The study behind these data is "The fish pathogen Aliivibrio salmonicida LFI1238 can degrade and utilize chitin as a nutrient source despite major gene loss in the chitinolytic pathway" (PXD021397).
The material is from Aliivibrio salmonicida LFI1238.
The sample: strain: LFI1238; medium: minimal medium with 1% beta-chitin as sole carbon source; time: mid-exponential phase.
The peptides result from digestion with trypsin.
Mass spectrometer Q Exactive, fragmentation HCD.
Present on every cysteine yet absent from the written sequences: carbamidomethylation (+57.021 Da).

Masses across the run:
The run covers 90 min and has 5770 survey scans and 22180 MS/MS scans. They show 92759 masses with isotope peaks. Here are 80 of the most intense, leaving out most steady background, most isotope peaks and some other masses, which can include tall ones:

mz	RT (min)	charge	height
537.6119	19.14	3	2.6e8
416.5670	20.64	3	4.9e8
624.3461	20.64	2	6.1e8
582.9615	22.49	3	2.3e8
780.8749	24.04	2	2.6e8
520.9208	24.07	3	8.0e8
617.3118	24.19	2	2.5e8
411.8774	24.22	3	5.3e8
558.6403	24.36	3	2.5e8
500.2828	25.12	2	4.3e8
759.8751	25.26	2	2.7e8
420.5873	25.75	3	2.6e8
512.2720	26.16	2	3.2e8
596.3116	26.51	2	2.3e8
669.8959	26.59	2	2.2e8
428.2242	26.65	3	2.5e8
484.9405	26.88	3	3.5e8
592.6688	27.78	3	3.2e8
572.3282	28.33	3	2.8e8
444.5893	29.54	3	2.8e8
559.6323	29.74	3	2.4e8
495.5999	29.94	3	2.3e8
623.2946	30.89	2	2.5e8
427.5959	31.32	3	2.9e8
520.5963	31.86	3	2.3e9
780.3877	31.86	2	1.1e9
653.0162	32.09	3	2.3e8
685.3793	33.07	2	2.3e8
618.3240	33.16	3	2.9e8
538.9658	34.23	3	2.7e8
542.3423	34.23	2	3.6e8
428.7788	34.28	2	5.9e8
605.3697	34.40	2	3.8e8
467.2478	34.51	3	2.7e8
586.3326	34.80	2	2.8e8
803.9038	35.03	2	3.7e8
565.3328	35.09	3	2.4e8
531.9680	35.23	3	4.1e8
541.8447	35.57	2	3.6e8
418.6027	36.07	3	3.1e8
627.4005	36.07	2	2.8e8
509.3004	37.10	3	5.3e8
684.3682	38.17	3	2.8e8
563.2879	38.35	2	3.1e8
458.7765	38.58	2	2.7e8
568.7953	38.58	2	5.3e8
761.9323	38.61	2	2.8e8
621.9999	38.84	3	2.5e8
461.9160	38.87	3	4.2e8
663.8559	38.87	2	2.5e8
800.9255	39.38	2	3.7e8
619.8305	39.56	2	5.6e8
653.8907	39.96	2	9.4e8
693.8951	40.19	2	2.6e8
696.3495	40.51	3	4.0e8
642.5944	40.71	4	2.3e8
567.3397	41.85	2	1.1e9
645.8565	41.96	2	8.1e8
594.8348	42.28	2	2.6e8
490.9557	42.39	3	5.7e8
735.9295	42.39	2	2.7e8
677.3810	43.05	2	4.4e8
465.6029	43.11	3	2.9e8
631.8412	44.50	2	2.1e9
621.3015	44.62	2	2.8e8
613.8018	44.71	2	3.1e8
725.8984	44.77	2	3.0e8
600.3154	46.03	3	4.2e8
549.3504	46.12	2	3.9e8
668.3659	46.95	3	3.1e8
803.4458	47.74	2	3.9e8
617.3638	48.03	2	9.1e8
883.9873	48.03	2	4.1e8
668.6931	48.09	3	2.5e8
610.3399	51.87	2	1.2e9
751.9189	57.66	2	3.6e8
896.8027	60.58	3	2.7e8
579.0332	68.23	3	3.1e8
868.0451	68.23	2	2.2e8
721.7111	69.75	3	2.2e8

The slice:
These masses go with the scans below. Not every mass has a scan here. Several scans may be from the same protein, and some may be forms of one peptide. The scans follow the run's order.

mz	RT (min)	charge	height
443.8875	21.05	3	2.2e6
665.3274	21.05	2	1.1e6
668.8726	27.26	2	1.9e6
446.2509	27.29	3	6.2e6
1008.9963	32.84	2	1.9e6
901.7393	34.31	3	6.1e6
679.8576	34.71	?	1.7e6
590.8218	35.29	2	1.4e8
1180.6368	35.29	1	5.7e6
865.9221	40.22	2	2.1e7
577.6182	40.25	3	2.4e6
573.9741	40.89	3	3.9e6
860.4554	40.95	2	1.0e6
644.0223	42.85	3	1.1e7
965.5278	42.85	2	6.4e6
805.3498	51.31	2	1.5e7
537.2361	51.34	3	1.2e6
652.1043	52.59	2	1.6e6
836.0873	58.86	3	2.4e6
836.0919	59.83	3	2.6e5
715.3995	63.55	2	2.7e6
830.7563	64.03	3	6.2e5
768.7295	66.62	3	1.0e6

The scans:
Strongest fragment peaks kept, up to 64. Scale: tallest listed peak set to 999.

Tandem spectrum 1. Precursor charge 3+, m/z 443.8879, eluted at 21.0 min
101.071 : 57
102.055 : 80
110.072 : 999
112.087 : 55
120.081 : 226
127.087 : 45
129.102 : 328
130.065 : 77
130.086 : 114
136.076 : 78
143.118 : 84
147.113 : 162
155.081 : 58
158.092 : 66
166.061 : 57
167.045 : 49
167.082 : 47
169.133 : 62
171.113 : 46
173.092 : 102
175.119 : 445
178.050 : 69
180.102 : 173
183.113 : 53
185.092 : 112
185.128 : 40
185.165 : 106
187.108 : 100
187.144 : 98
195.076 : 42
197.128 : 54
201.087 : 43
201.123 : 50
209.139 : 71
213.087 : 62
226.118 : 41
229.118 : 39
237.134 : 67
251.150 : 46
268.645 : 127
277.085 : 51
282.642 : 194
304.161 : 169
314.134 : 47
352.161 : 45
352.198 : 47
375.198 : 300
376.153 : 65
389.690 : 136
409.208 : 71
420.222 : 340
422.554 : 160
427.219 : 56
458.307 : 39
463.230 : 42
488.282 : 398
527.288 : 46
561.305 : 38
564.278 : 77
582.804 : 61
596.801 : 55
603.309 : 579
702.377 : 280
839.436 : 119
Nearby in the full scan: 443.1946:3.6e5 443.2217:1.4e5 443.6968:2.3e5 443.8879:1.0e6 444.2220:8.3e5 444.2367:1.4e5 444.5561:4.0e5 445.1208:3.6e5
Best match: M(ox)ETIHVDLAER
Certainty: high
From: 3-dehydroquinate synthase (aroB, B6EM44)
Annotation:
  102.055 imm E
  110.072 imm H
  112.087 imm R-NH3
  158.092 y1-NH3
  173.092 AE-CO internal
  175.119 y1
  185.128 LA internal
  201.087 AE internal
  201.123 DL-CO internal
  209.139 HV-CO internal
  213.087 b2-CH4SO
  229.118 DL internal
  237.134 HV internal
  251.150 IH internal
  277.085 b2
  304.161 y2
  314.134 b3-CH4SO
  352.161 HVD internal
  352.198 TIH internal
  375.198 y3
  420.222 y7 2+
  422.554 parent-CH4SO 3+
  427.219 b4-CH4SO
  488.282 y4
  527.288 y9 2+
  564.278 b5-CH4SO
  582.804 y10-H2O 2+
  603.309 y5
  702.377 y6
  839.436 y7

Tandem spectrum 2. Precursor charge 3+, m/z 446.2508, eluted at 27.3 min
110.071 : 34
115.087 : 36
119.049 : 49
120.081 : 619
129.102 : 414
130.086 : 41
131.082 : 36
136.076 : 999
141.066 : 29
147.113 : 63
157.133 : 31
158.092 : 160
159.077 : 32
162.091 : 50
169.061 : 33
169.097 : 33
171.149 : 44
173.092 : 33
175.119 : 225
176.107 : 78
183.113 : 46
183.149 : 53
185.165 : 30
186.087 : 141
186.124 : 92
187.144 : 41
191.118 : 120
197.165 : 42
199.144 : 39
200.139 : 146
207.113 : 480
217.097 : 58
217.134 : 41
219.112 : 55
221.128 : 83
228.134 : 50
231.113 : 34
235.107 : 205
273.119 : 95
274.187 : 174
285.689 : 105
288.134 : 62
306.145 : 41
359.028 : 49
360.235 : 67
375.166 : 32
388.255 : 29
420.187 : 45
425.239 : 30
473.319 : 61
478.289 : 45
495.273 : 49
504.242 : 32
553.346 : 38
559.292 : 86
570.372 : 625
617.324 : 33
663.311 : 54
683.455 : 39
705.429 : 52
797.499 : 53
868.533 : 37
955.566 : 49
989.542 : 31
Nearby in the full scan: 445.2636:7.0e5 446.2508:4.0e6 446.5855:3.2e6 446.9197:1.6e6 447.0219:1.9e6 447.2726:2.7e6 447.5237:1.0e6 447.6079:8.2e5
Best match: YAFSANIPLGKR
Certainty: high
From: Outer membrane protein (VSAL_I1475, B6EL61)
Annotation:
  120.081 imm F
  131.082 SA-CO internal
  136.076 imm Y
  141.066 SA-H2O internal
  158.092 y1-NH3
  159.077 SA internal
  175.119 y1
  186.087 AN internal
  186.124 GK internal
  191.118 AF-CO internal
  200.139 NI-CO internal
  207.113 a2
  217.097 b2-H2O
  219.112 AF internal
  228.134 NI internal
  235.107 b2
  273.119 SAN internal
  285.689 y5 2+
  288.134 AFS-H2O internal
  306.145 AFS internal
  360.235 y3
  420.187 FSAN internal
  473.319 y4
  478.289 y9 2+
  553.346 y5-NH3
  570.372 y5
  683.455 y6
  797.499 y7
  868.533 y8
  955.566 y9

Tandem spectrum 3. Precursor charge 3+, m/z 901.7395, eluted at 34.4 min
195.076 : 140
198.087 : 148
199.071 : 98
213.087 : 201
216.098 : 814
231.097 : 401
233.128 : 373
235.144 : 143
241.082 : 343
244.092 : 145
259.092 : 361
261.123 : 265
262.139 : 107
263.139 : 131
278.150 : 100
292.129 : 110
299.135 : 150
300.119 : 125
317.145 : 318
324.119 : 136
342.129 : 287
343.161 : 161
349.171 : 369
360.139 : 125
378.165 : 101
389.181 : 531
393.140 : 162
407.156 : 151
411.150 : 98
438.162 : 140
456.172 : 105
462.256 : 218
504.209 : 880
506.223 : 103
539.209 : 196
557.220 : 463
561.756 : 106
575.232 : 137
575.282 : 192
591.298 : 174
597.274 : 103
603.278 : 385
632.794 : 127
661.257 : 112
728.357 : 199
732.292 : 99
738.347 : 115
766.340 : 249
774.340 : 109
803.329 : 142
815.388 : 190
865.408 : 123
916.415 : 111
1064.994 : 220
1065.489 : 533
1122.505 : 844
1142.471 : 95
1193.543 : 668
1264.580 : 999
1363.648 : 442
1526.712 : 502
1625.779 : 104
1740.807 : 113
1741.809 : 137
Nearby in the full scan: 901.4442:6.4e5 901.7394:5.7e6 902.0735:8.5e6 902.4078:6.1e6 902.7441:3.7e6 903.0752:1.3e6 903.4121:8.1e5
Best match: EETNTPYQDVYVAAGYSSHEISDK
Certainty: high
From: Outer membrane protein (VSAL_I1475, B6EL61)
Annotation:
  198.087 TN-H2O internal
  216.098 TN internal
  231.097 a2
  233.128 PY-CO internal
  235.144 VY-CO internal
  241.082 b2-H2O
  244.092 QD internal
  259.092 b2
  261.123 PY internal
  262.139 y2
  263.139 VY internal
  292.129 YQ internal
  299.135 TNT-H2O internal
  317.145 TNT internal
  342.129 b3-H2O
  343.161 QDV internal
  349.171 y3
  360.139 b3
  378.165 DVY internal
  389.181 PYQ internal
  407.156 YQD internal
  456.172 b4-H2O
  462.256 y4
  504.209 PYQD internal
  506.223 YQDV internal
  557.220 b5-H2O
  561.756 y10 2+
  575.232 b5
  591.298 y5
  597.274 y11 2+
  603.278 PYQDV internal
  632.794 y12 2+
  728.357 y6
  766.340 PYQDVY internal
  815.388 y7
  1064.994 y19 2+
  1065.489 y9
  1122.505 y10
  1193.543 y11
  1264.580 y12
  1363.648 y13
  1526.712 y14
  1625.779 y15
  1740.807 y16
  1741.809 y16 M+1

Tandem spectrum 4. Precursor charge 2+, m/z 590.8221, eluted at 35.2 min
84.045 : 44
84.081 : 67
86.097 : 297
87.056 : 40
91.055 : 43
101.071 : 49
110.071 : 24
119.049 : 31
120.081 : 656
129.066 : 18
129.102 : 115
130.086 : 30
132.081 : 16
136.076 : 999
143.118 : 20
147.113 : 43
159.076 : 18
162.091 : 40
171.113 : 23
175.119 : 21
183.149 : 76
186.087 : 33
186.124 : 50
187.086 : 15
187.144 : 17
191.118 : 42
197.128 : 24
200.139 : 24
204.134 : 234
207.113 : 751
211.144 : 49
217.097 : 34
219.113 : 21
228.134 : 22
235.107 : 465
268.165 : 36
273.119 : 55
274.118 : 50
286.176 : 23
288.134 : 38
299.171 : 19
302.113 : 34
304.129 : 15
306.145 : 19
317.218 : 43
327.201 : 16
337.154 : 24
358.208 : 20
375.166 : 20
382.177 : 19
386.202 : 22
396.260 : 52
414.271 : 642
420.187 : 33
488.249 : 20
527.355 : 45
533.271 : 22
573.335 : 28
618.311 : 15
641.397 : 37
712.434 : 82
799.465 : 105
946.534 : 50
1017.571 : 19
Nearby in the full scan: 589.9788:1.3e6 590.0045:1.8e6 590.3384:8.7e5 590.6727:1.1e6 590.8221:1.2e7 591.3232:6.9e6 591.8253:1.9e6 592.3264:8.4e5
Relative to scan 2, the neutral mass is about 156.10 Da lighter. Shared peaks include that scan's b2. Shifted by that mass: scan 2's y3 to 204.134 (y2 here), y4 to 317.218 (y3 here), y5 to 414.271 (y4 here), y6 to 527.355 (y5 here), y7 to 641.397 (y6 here).
Best match: YAFSANIPLGK
Certainty: high
From: Outer membrane protein (VSAL_I1475, B6EL61)
Annotation:
  84.081 imm K-NH3
  86.097 imm L/I
  87.056 imm N
  120.081 imm F
  129.102 y1-H2O
  130.086 y1-NH3
  136.076 imm Y
  143.118 LG-CO internal
  147.113 y1
  159.076 SA internal
  171.113 LG internal
  183.149 IP-CO internal
  186.087 AN internal
  186.124 y2-H2O
  191.118 AF-CO internal
  200.139 NI-CO internal
  204.134 y2
  207.113 a2
  211.144 IP internal
  217.097 b2-H2O
  219.113 AF internal
  228.134 NI internal
  235.107 b2
  268.165 PLG internal
  273.119 SAN internal
  288.134 AFS-H2O internal
  299.171 ANI internal
  306.145 AFS internal
  317.218 y3
  382.177 b3
  386.202 SANI internal
  396.260 y4-H2O
  414.271 y4
  420.187 FSAN internal
  527.355 y5
  641.397 y6
  712.434 y7
  799.465 y8
  946.534 y9
  1017.571 y10

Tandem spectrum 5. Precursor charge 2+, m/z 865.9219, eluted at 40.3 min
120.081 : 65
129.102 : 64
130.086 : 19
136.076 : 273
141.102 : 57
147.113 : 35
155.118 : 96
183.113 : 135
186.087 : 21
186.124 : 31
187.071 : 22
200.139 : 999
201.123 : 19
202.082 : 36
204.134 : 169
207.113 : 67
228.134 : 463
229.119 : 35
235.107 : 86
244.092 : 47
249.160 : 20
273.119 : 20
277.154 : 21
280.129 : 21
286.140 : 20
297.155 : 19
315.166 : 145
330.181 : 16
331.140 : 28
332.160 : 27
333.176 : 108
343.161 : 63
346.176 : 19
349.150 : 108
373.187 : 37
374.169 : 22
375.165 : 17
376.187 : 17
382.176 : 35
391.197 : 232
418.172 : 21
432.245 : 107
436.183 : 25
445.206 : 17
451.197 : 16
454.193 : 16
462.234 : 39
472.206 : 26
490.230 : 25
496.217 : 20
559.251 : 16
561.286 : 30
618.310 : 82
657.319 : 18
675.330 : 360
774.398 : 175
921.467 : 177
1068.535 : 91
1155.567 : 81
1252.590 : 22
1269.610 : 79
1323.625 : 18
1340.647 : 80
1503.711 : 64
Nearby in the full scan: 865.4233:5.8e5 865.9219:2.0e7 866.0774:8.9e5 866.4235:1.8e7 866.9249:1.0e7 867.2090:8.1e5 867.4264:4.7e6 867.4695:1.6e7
Best match: NIYANSFFVGGEVEGK
Certainty: high
From: Outer membrane protein (VSAL_I1475, B6EL61)
Annotation:
  120.081 imm F
  129.102 y1-H2O
  130.086 y1-NH3
  136.076 imm Y
  147.113 y1
  186.087 AN internal
  186.124 y2-H2O
  187.071 GE internal
  200.139 a2
  201.123 EV-CO internal
  202.082 NS internal
  204.134 y2
  207.113 YA-CO internal
  228.134 b2
  229.119 EV internal
  235.107 YA internal
  244.092 GGE internal
  249.160 IY-CO internal
  273.119 ANS internal
  277.154 IY internal
  286.140 GEV internal
  315.166 y3-H2O
  333.176 y3
  343.161 VGGE internal
  349.150 YAN internal
  373.187 b3-H2O
  374.169 b3-NH3
  382.176 SFF internal
  391.197 b3
  432.245 y4
  436.183 YANS internal
  445.206 b4-NH3
  462.234 b4
  496.217 NSFF internal
  559.251 b5-NH3
  561.286 y5
  618.310 y6
  657.319 y7-H2O
  675.330 y7
  774.398 y8
  921.467 y9
  1068.535 y10
  1155.567 y11
  1252.590 y12-NH3
  1269.610 y12
  1323.625 y13-NH3
  1340.647 y13
  1503.711 y14

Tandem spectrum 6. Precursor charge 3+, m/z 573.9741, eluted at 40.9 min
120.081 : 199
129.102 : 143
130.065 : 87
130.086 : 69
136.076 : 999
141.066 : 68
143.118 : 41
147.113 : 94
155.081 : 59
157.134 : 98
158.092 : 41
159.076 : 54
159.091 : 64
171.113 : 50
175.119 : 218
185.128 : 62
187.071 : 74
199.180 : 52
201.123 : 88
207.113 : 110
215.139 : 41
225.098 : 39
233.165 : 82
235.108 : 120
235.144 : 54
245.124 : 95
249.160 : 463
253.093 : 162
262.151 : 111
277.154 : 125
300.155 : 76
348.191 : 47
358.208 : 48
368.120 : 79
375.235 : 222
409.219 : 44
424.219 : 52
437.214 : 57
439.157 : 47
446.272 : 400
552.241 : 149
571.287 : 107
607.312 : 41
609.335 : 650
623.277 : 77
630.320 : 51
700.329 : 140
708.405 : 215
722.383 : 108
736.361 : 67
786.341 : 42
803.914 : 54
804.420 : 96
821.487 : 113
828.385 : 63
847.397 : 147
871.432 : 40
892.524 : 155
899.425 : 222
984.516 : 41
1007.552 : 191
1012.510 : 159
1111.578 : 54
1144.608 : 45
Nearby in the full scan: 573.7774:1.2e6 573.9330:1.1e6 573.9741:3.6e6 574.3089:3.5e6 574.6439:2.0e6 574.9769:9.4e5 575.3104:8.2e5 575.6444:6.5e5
Best match: LYALDHDALVYAISR
Certainty: high
From: 3-dehydroquinate synthase (aroB, B6EM44)
Annotation:
  136.076 imm Y
  157.134 AL-CO internal
  158.092 y1-NH3
  159.076 DA-CO internal
  175.119 y1
  185.128 AL internal
  187.071 DA internal
  201.123 IS internal
  207.113 YA-CO internal
  225.098 DH-CO internal
  235.108 YA internal
  245.124 y2-NH3
  249.160 a2
  253.093 DH internal
  262.151 y2
  277.154 b2
  300.155 ALD internal
  348.191 b3
  358.208 y3-NH3
  368.120 DHD internal
  375.235 y3
  437.214 ALDH internal
  439.157 DHDA internal
  446.272 y4
  609.335 y5
  630.320 y11 2+
  708.405 y6
  722.383 y13 2+
  803.914 y14 2+
  804.420 y14 2+ M+1
  821.487 y7
  828.385 b7
  871.432 a8
  892.524 y8
  899.425 b8
  984.516 a9
  1007.552 y9
  1012.510 b9
  1111.578 b10
  1144.608 y10

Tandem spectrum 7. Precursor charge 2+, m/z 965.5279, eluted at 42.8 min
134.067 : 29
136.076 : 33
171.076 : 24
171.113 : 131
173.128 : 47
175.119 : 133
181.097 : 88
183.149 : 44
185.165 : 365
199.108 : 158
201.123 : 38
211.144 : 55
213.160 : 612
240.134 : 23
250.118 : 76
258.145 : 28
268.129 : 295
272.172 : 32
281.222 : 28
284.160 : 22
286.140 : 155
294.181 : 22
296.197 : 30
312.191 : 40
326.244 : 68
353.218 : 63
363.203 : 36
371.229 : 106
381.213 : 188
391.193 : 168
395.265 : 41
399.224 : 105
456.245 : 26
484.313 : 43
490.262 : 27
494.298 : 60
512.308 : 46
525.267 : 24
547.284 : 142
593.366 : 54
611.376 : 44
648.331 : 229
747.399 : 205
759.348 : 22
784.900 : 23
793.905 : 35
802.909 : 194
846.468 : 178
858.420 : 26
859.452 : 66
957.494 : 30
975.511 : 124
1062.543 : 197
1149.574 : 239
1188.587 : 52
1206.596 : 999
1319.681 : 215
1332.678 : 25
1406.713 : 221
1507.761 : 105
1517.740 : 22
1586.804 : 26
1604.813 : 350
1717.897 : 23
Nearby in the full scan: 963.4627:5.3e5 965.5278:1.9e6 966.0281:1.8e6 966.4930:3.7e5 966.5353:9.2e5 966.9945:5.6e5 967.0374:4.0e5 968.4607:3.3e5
Best match: LVLPTSIGSSEVVTGVSER
Certainty: high
From: 3-dehydroquinate synthase (aroB, B6EM44)
Annotation:
  171.113 IG internal
  173.128 SI-CO internal
  175.119 y1
  181.097 PT-H2O internal
  183.149 LP-CO internal
  185.165 a2
  199.108 PT internal
  201.123 SI internal
  211.144 LP internal
  213.160 b2
  240.134 SIG-H2O internal
  258.145 SIG internal
  268.129 PTS-H2O internal
  286.140 PTS internal
  294.181 LPT-H2O internal
  312.191 LPT internal
  326.244 b3
  391.193 y3
  399.224 LPTS internal
  456.245 PTSIG internal
  490.262 y4
  547.284 y5
  593.366 b6-H2O
  611.376 b6
  648.331 y6
  747.399 y7
  793.905 y16-H2O 2+
  802.909 y16 2+
  846.468 y8
  859.452 y17 2+
  957.494 y9-H2O
  975.511 y9
  1062.543 y10
  1149.574 y11
  1188.587 y12-H2O
  1206.596 y12
  1319.681 y13
  1406.713 y14
  1507.761 y15
  1586.804 y16-H2O
  1604.813 y16
  1717.897 y17

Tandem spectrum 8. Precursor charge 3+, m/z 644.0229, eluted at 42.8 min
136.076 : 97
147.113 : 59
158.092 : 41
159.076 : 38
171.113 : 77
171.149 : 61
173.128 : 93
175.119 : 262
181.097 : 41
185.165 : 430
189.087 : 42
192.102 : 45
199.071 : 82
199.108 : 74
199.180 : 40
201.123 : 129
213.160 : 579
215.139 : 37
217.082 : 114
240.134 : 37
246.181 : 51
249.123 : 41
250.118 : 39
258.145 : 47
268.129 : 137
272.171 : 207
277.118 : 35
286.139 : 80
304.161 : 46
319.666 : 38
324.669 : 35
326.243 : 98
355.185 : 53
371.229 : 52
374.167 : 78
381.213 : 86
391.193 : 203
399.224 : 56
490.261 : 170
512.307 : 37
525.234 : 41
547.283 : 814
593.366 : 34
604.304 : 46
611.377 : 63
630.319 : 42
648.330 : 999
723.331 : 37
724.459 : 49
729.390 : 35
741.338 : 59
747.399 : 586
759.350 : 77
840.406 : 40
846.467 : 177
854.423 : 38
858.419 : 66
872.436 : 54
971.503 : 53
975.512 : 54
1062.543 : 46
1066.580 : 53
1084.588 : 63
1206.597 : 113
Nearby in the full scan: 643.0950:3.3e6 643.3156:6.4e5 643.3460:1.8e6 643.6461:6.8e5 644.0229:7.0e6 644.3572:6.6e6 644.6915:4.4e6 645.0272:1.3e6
The same neutral mass as scan 7, in a different charge state and at about the same time. Recurring here: scan 7's y4, y5, y6, y7, y8, y9, y10 and y12.
Best match: LVLPTSIGSSEVVTGVSER
Certainty: high
From: 3-dehydroquinate synthase (aroB, B6EM44)
Annotation:
  158.092 y1-NH3
  159.076 TG internal
  171.113 IG internal
  173.128 SI-CO internal
  175.119 y1
  181.097 PT-H2O internal
  185.165 a2
  189.087 TS internal
  199.071 SE-H2O internal
  199.108 PT internal
  201.123 SI internal
  213.160 b2
  217.082 SE internal
  240.134 SIG-H2O internal
  258.145 SIG internal
  268.129 PTS-H2O internal
  286.139 PTS internal
  304.161 y2
  324.669 y6 2+
  326.243 b3
  374.167 y3-NH3
  391.193 y3
  399.224 LPTS internal
  490.261 y4
  547.283 y5
  593.366 b6-H2O
  611.377 b6
  630.319 y6-H2O
  648.330 y6
  724.459 b7
  729.390 y7-H2O
  747.399 y7
  846.467 y8
  975.512 y9
  1062.543 y10
  1066.580 b11-H2O
  1084.588 b11
  1206.597 y12

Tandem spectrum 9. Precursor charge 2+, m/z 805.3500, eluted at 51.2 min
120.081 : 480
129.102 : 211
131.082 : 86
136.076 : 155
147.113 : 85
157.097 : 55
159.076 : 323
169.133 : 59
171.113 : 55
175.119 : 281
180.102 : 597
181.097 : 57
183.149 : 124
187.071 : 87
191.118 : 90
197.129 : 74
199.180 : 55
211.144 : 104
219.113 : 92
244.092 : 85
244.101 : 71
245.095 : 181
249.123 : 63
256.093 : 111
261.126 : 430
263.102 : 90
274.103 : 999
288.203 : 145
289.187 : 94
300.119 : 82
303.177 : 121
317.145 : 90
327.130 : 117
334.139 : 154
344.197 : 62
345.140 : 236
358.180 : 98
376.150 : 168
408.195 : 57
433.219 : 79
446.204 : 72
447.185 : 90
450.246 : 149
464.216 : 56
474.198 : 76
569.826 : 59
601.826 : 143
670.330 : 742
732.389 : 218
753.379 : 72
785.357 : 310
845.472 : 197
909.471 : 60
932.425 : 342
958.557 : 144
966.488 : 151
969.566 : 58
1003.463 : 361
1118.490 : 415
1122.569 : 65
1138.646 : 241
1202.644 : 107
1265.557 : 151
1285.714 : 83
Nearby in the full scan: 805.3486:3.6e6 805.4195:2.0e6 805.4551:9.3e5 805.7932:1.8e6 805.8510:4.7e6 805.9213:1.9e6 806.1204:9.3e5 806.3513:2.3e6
Best match: TGDAFDAFDGYFGAR
Certainty: high
From: Outer membrane protein (VSAL_I1475, B6EL61)
Annotation:
  120.081 imm F
  131.082 a2
  136.076 imm Y
  159.076 b2
  175.119 y1
  187.071 DA internal
  191.118 AF-CO internal
  219.113 AF internal
  244.092 GDA internal
  256.093 b3-H2O
  263.102 FD internal
  274.103 b3
  303.177 y3
  317.145 a4
  327.130 b4-H2O
  334.139 DAF internal
  345.140 b4
  433.219 y4-NH3
  450.246 y4
  474.198 b5-H2O
  670.330 y6
  785.357 y7
  932.425 y8
  1003.463 y9
  1118.490 y10
  1265.557 y11
Probably mixed in: IM(ox)FPM(ox)IISVEEIR (2+), giving b2 261.126, y2 288.203, b3 408.195, y6 732.389, y7 845.472, y8 958.557, y10 1202.644

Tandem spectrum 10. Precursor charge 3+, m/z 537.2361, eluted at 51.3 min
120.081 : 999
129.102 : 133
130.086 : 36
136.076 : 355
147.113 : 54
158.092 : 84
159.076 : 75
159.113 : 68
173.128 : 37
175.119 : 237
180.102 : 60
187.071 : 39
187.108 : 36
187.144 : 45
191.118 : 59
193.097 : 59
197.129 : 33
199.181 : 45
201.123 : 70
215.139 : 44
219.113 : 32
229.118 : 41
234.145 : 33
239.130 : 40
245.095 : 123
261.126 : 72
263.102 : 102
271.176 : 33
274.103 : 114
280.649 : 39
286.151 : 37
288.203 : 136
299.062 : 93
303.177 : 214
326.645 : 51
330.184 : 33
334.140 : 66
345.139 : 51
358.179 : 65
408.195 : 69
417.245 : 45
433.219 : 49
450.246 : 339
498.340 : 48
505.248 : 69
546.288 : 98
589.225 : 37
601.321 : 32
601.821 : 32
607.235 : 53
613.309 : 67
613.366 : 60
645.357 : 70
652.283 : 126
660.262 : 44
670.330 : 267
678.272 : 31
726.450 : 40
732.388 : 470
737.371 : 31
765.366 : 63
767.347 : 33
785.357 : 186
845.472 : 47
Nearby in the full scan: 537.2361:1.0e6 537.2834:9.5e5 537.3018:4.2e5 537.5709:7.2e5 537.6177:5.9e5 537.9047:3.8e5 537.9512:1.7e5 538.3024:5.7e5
Same neutral mass as scan 9, in a different charge state and at about the same time. The peaks in common include scan 9's b2, b3, b4, y1, y3, y4, y6 and y7.
Best match: TGDAFDAFDGYFGAR
Certainty: high
From: Outer membrane protein (VSAL_I1475, B6EL61)
Annotation:
  120.081 imm F
  136.076 imm Y
  158.092 y1-NH3
  159.076 b2
  175.119 y1
  187.071 DA internal
  191.118 AF-CO internal
  219.113 AF internal
  263.102 FD internal
  274.103 b3
  286.151 y3-NH3
  303.177 y3
  334.140 DAF internal
  345.139 b4
  433.219 y4-NH3
  450.246 y4
  589.225 b6-H2O
  607.235 b6
  613.309 y5
  660.262 b7-H2O
  670.330 y6
  678.272 b7
  767.347 y7-H2O
  785.357 y7
Probably mixed in: IM(ox)FPM(ox)IISVEEIR (3+), giving b2 261.126, y2 288.203, b3 408.195, y3 417.245, b4 505.248, y4 546.288, y5 645.357, b5 652.283, y6 732.388, b6 765.366, y7 845.472

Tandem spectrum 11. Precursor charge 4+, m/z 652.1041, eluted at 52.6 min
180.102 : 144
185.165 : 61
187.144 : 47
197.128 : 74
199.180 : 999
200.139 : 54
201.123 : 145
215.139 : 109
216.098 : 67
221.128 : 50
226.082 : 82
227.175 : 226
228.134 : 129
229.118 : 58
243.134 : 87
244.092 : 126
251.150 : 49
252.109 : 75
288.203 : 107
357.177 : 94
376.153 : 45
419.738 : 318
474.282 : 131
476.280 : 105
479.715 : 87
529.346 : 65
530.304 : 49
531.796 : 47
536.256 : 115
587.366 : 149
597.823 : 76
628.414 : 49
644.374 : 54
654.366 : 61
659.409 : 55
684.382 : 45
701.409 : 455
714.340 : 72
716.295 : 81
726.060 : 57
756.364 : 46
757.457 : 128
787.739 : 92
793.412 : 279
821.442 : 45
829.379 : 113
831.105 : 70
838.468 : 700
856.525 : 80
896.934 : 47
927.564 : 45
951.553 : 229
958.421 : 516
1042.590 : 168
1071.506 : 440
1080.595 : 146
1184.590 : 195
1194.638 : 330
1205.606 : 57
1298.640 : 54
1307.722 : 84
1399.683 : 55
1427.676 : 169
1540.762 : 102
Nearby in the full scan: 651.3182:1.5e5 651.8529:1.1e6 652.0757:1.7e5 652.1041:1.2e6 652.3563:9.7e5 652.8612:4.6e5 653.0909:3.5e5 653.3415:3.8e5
Best match: IISDNNREIEIINEIHNLWLR at M+1
Certainty: fairly high
Alternatives: IISDNNREEIIINEIHNLWLR at M+1 - very low
From: Membrane protein (VSAL_II1040, B6ESU6)
Annotation under the best match:
  199.180 a2
  200.139 IN-CO internal
  201.123 IS internal
  215.139 EI-CO internal
  216.098 NE-CO internal
  226.082 NE-H2O internal
  227.175 b2
  228.134 IN internal
  243.134 EI internal
  244.092 NE internal
  251.150 IH internal
  252.109 HN internal
  288.203 y2
  357.177 INE internal
  419.738 y6 2+
  474.282 y3
  476.280 y7 2+
  531.796 y8-H2O 2+
  587.366 y4
  597.823 y9 2+
  654.366 y10 2+
  684.382 y5-NH3
  701.409 y5
  726.060 y17 3+
  793.412 y19 3+
  821.442 y6-NH3
  831.105 y20 3+
  838.468 y6
  951.553 y7
  1080.595 y8
  1184.590 b10
  1194.638 y9
  1307.722 y10

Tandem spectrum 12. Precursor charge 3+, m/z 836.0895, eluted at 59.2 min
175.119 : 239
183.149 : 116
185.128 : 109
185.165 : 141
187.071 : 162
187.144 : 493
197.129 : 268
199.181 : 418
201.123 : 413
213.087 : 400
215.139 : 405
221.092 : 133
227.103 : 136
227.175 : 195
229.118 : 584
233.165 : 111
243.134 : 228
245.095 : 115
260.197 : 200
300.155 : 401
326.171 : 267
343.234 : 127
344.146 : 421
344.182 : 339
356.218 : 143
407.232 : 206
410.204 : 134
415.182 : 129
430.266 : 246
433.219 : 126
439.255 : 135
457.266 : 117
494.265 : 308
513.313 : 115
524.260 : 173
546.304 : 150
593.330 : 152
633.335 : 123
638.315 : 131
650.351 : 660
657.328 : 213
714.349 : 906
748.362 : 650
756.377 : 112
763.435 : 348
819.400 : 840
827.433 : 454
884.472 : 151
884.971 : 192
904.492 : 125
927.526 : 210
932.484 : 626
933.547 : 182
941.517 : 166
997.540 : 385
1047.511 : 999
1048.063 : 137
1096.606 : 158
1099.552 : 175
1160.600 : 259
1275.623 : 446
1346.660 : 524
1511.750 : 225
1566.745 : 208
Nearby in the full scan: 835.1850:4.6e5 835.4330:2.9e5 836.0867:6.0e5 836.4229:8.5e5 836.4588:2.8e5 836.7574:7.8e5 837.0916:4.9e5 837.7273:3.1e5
Best match: RFELSDAIDLDAYGLIGYSM(ox)LK
Certainty: high
From: Outer membrane protein (VSAL_I1475, B6EL61)
Annotation:
  185.128 AI internal
  187.071 DA internal
  199.181 LI-CO internal
  201.123 LS internal
  215.139 EL-CO internal
  221.092 YG internal
  227.175 LI internal
  229.118 ID internal
  243.134 EL internal
  260.197 y2
  300.155 DAI internal
  343.234 y3-CH4SO
  344.146 DLD internal
  407.232 y3
  410.204 b7 2+
  415.182 DAID internal
  430.266 y4-CH4SO
  433.219 b3
  494.265 y4
  524.260 b9 2+
  546.304 b4
  593.330 y5-CH4SO
  633.335 b5
  638.315 b11 2+
  650.351 y6-CH4SO
  657.328 y5
  714.349 y6
  748.362 b6
  763.435 y7-CH4SO
  819.400 b7
  827.433 y7
  904.492 a8
  932.484 b8
  933.547 y9-CH4SO
  997.540 y9
  1047.511 b9
  1096.606 y10-CH4SO
  1160.600 b10
  1275.623 b11
  1346.660 b12
  1566.745 b14

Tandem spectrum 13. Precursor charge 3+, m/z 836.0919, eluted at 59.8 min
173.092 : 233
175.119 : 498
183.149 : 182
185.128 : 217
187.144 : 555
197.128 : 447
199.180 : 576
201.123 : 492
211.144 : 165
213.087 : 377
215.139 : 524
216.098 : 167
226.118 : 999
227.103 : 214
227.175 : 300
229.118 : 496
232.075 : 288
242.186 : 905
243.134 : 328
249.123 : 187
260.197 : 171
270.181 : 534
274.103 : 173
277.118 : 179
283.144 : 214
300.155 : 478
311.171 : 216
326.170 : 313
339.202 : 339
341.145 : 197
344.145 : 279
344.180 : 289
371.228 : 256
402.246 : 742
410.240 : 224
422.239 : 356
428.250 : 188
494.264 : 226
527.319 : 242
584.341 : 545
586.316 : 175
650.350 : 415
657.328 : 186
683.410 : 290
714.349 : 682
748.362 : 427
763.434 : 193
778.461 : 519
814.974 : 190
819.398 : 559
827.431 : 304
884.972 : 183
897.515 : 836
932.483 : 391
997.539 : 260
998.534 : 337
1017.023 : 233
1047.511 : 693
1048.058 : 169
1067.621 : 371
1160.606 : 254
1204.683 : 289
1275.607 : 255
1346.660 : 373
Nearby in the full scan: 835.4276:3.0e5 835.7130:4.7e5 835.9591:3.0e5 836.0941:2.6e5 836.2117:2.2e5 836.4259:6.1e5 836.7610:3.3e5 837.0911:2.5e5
Same precursor as scan 12. Recurring here: scan 12's b9, b12, y2, y4, y5, y6, y7 and y9.
Best match: RFELSDAIDLDAYGLIGYSM(ox)LK
Certainty: high
From: Outer membrane protein (VSAL_I1475, B6EL61)
Annotation:
  242.186 y2-H2O
  260.197 y2
  274.103 SDA internal
  300.155 DAI internal
  344.145 DLD internal
  494.264 y4
  650.350 y6-CH4SO
  657.328 y5
  714.349 y6
  748.362 b6
  763.434 y7-CH4SO
  819.398 b7
  827.431 y7
  932.483 b8
  997.539 y9
  1047.511 b9
  1346.660 b12

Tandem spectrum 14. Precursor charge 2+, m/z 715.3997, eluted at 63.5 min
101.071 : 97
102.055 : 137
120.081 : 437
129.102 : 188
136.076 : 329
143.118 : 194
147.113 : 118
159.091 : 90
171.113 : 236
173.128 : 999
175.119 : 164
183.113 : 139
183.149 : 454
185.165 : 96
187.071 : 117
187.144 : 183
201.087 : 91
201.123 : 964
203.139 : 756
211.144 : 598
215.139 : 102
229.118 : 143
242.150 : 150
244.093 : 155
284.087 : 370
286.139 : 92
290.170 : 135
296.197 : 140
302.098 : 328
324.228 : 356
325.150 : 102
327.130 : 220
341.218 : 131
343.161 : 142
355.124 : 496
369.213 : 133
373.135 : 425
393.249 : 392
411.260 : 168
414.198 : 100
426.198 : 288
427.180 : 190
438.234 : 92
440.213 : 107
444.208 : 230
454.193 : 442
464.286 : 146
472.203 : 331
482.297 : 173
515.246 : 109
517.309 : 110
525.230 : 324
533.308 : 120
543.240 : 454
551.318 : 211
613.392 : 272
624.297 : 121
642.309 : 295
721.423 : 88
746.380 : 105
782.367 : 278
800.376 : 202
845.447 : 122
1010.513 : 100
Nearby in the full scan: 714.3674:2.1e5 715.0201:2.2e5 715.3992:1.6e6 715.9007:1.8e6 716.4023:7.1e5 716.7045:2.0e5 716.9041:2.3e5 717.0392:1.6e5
Best match: no reliable match

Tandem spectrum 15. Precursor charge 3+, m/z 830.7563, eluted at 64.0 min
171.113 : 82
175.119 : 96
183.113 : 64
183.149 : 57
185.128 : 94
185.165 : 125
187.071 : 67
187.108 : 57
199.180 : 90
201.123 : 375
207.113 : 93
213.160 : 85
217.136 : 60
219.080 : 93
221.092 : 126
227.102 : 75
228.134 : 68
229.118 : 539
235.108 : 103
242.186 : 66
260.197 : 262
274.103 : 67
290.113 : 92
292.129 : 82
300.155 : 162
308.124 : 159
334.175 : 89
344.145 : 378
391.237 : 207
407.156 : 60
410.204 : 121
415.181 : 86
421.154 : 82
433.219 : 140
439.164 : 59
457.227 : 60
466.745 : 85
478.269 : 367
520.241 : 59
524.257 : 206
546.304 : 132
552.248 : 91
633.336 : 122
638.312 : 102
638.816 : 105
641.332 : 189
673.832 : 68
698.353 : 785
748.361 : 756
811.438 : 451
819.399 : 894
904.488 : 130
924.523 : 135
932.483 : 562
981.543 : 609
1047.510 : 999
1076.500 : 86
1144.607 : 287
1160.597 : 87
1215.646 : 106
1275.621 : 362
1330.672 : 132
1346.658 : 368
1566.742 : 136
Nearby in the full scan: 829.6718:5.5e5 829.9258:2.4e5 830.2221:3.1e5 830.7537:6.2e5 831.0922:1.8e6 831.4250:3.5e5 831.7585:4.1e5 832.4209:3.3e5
Relative to scan 12, the neutral mass is about 16.00 Da lighter. Recurring here: scan 12's b9, b9 2+, b10, b11, b11 2+, b12, b14 and y2. Shifted by that mass: that scan's y3 to 391.237, y4 to 478.269, y5 to 641.332, y6 to 698.353, y7 to 811.438.
Best match: RFELSDAIDLDAYGLIGYSMLK
Certainty: high
From: Outer membrane protein (VSAL_I1475, B6EL61)
Annotation:
  171.113 GL internal
  183.113 LS-H2O internal
  185.128 AI internal
  187.071 DA internal
  201.123 LS internal
  207.113 AY-CO internal
  219.080 SM internal
  221.092 YG internal
  229.118 ID internal
  235.108 AY internal
  242.186 y2-H2O
  260.197 y2
  274.103 SDA internal
  290.113 GYS-H2O internal
  292.129 AYG internal
  300.155 DAI internal
  308.124 GYS internal
  334.175 YGL internal
  344.145 DLD internal
  391.237 y3
  407.156 DAYG internal
  410.204 b7 2+
  415.181 DAID internal
  433.219 b3
  439.164 GYSM internal
  457.227 IDLD internal
  466.745 b8 2+
  478.269 y4
  524.257 b9 2+
  546.304 b4
  633.336 b5
  638.312 b11 2+
  638.816 b11 2+ M+1
  641.332 y5
  673.832 b12 2+
  698.353 y6
  748.361 b6
  811.438 y7
  819.399 b7
  904.488 a8
  924.523 y8
  932.483 b8
  981.543 y9
  1047.510 b9
  1144.607 y10
  1160.597 b10
  1215.646 y11
  1275.621 b11
  1330.672 y12
  1346.658 b12
  1566.742 b14

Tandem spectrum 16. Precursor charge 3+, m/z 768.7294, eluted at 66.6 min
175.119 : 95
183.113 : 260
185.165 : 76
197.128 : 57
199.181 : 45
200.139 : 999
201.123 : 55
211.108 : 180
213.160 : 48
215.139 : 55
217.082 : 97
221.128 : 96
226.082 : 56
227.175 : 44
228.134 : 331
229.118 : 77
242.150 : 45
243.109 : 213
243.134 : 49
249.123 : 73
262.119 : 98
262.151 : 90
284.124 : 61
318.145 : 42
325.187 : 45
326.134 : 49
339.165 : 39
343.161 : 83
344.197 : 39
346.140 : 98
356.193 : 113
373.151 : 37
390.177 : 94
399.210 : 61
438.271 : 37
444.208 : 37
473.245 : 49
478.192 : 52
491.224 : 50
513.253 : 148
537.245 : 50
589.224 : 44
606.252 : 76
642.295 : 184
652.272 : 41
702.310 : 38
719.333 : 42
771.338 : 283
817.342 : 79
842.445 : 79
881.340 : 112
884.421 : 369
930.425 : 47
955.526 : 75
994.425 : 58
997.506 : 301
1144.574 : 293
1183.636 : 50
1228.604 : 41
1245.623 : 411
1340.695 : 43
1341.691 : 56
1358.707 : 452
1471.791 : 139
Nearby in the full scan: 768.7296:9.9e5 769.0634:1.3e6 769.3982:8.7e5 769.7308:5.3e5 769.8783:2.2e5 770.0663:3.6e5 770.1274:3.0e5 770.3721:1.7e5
Best match: NLDTFNQILTFLLEENHSR
Certainty: high
From: 3-dehydroquinate synthase (aroB, B6EM44)
Annotation:
  175.119 y1
  197.128 LT-H2O internal
  199.181 IL-CO internal
  200.139 a2
  201.123 LD-CO internal
  211.108 b2-NH3
  215.139 LT internal
  217.082 DT internal
  221.128 TF-CO internal
  227.175 IL internal
  228.134 b2
  229.118 LD internal
  242.150 QI internal
  243.109 NQ internal
  243.134 LE internal
  249.123 TF internal
  262.119 FN internal
  262.151 y2
  326.134 b3-NH3
  343.161 b3
  356.193 NQI internal
  390.177 FNQ internal
  399.210 y3
  444.208 b4
  478.192 DTFN internal
  491.224 TFNQ internal
  513.253 y4
  642.295 y5
  771.338 y6
  884.421 y7
  997.506 y8
  1144.574 y9
  1228.604 y10-NH3
  1245.623 y10
  1340.695 y11-H2O
  1341.691 y11-NH3
  1358.707 y11
  1471.791 y12

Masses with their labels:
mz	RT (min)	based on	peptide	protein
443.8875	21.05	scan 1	M(ox)ETIHVDLAER	aroB
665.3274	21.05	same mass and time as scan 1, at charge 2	M(ox)ETIHVDLAER	aroB
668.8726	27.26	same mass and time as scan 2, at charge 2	YAFSANIPLGKR	Outer membrane protein (B6EL61)
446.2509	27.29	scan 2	YAFSANIPLGKR	Outer membrane protein (B6EL61)
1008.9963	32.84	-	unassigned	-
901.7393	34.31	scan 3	EETNTPYQDVYVAAGYSSHEISDK	Outer membrane protein (B6EL61)
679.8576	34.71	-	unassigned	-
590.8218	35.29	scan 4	YAFSANIPLGK	Outer membrane protein (B6EL61)
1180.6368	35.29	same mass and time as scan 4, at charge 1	YAFSANIPLGK	Outer membrane protein (B6EL61)
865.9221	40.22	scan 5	NIYANSFFVGGEVEGK	Outer membrane protein (B6EL61)
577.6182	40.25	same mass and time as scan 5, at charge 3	NIYANSFFVGGEVEGK	Outer membrane protein (B6EL61)
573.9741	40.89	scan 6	LYALDHDALVYAISR	aroB
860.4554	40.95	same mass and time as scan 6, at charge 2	LYALDHDALVYAISR	aroB
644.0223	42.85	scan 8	LVLPTSIGSSEVVTGVSER	aroB
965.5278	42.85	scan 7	LVLPTSIGSSEVVTGVSER	aroB
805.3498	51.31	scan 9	TGDAFDAFDGYFGAR	Outer membrane protein (B6EL61)
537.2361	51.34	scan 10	TGDAFDAFDGYFGAR	Outer membrane protein (B6EL61)
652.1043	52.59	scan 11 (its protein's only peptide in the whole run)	IISDNNREIEIINEIHNLWLR at M+1	Membrane protein (B6ESU6) (rests on one peptide)
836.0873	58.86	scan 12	RFELSDAIDLDAYGLIGYSM(ox)LK	Outer membrane protein (B6EL61)
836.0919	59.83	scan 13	RFELSDAIDLDAYGLIGYSM(ox)LK	Outer membrane protein (B6EL61)
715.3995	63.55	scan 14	unassigned	-
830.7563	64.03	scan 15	RFELSDAIDLDAYGLIGYSMLK	Outer membrane protein (B6EL61)
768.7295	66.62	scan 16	NLDTFNQILTFLLEENHSR	aroB

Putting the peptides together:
- Scans 1, 6, 7, 8 and 16: 4 peptides of 3-dehydroquinate synthase (aroB, B6EM44). These scans cover residues 1-11, 78-96, 208-222 and 333-351 of its 362 residues.
- Scans 2, 3, 4, 5, 9, 10, 12, 13 and 15: 6 peptides of Outer membrane protein (VSAL_I1475, B6EL61). These scans cover residues 51-105 and 122-154 of its 212 residues.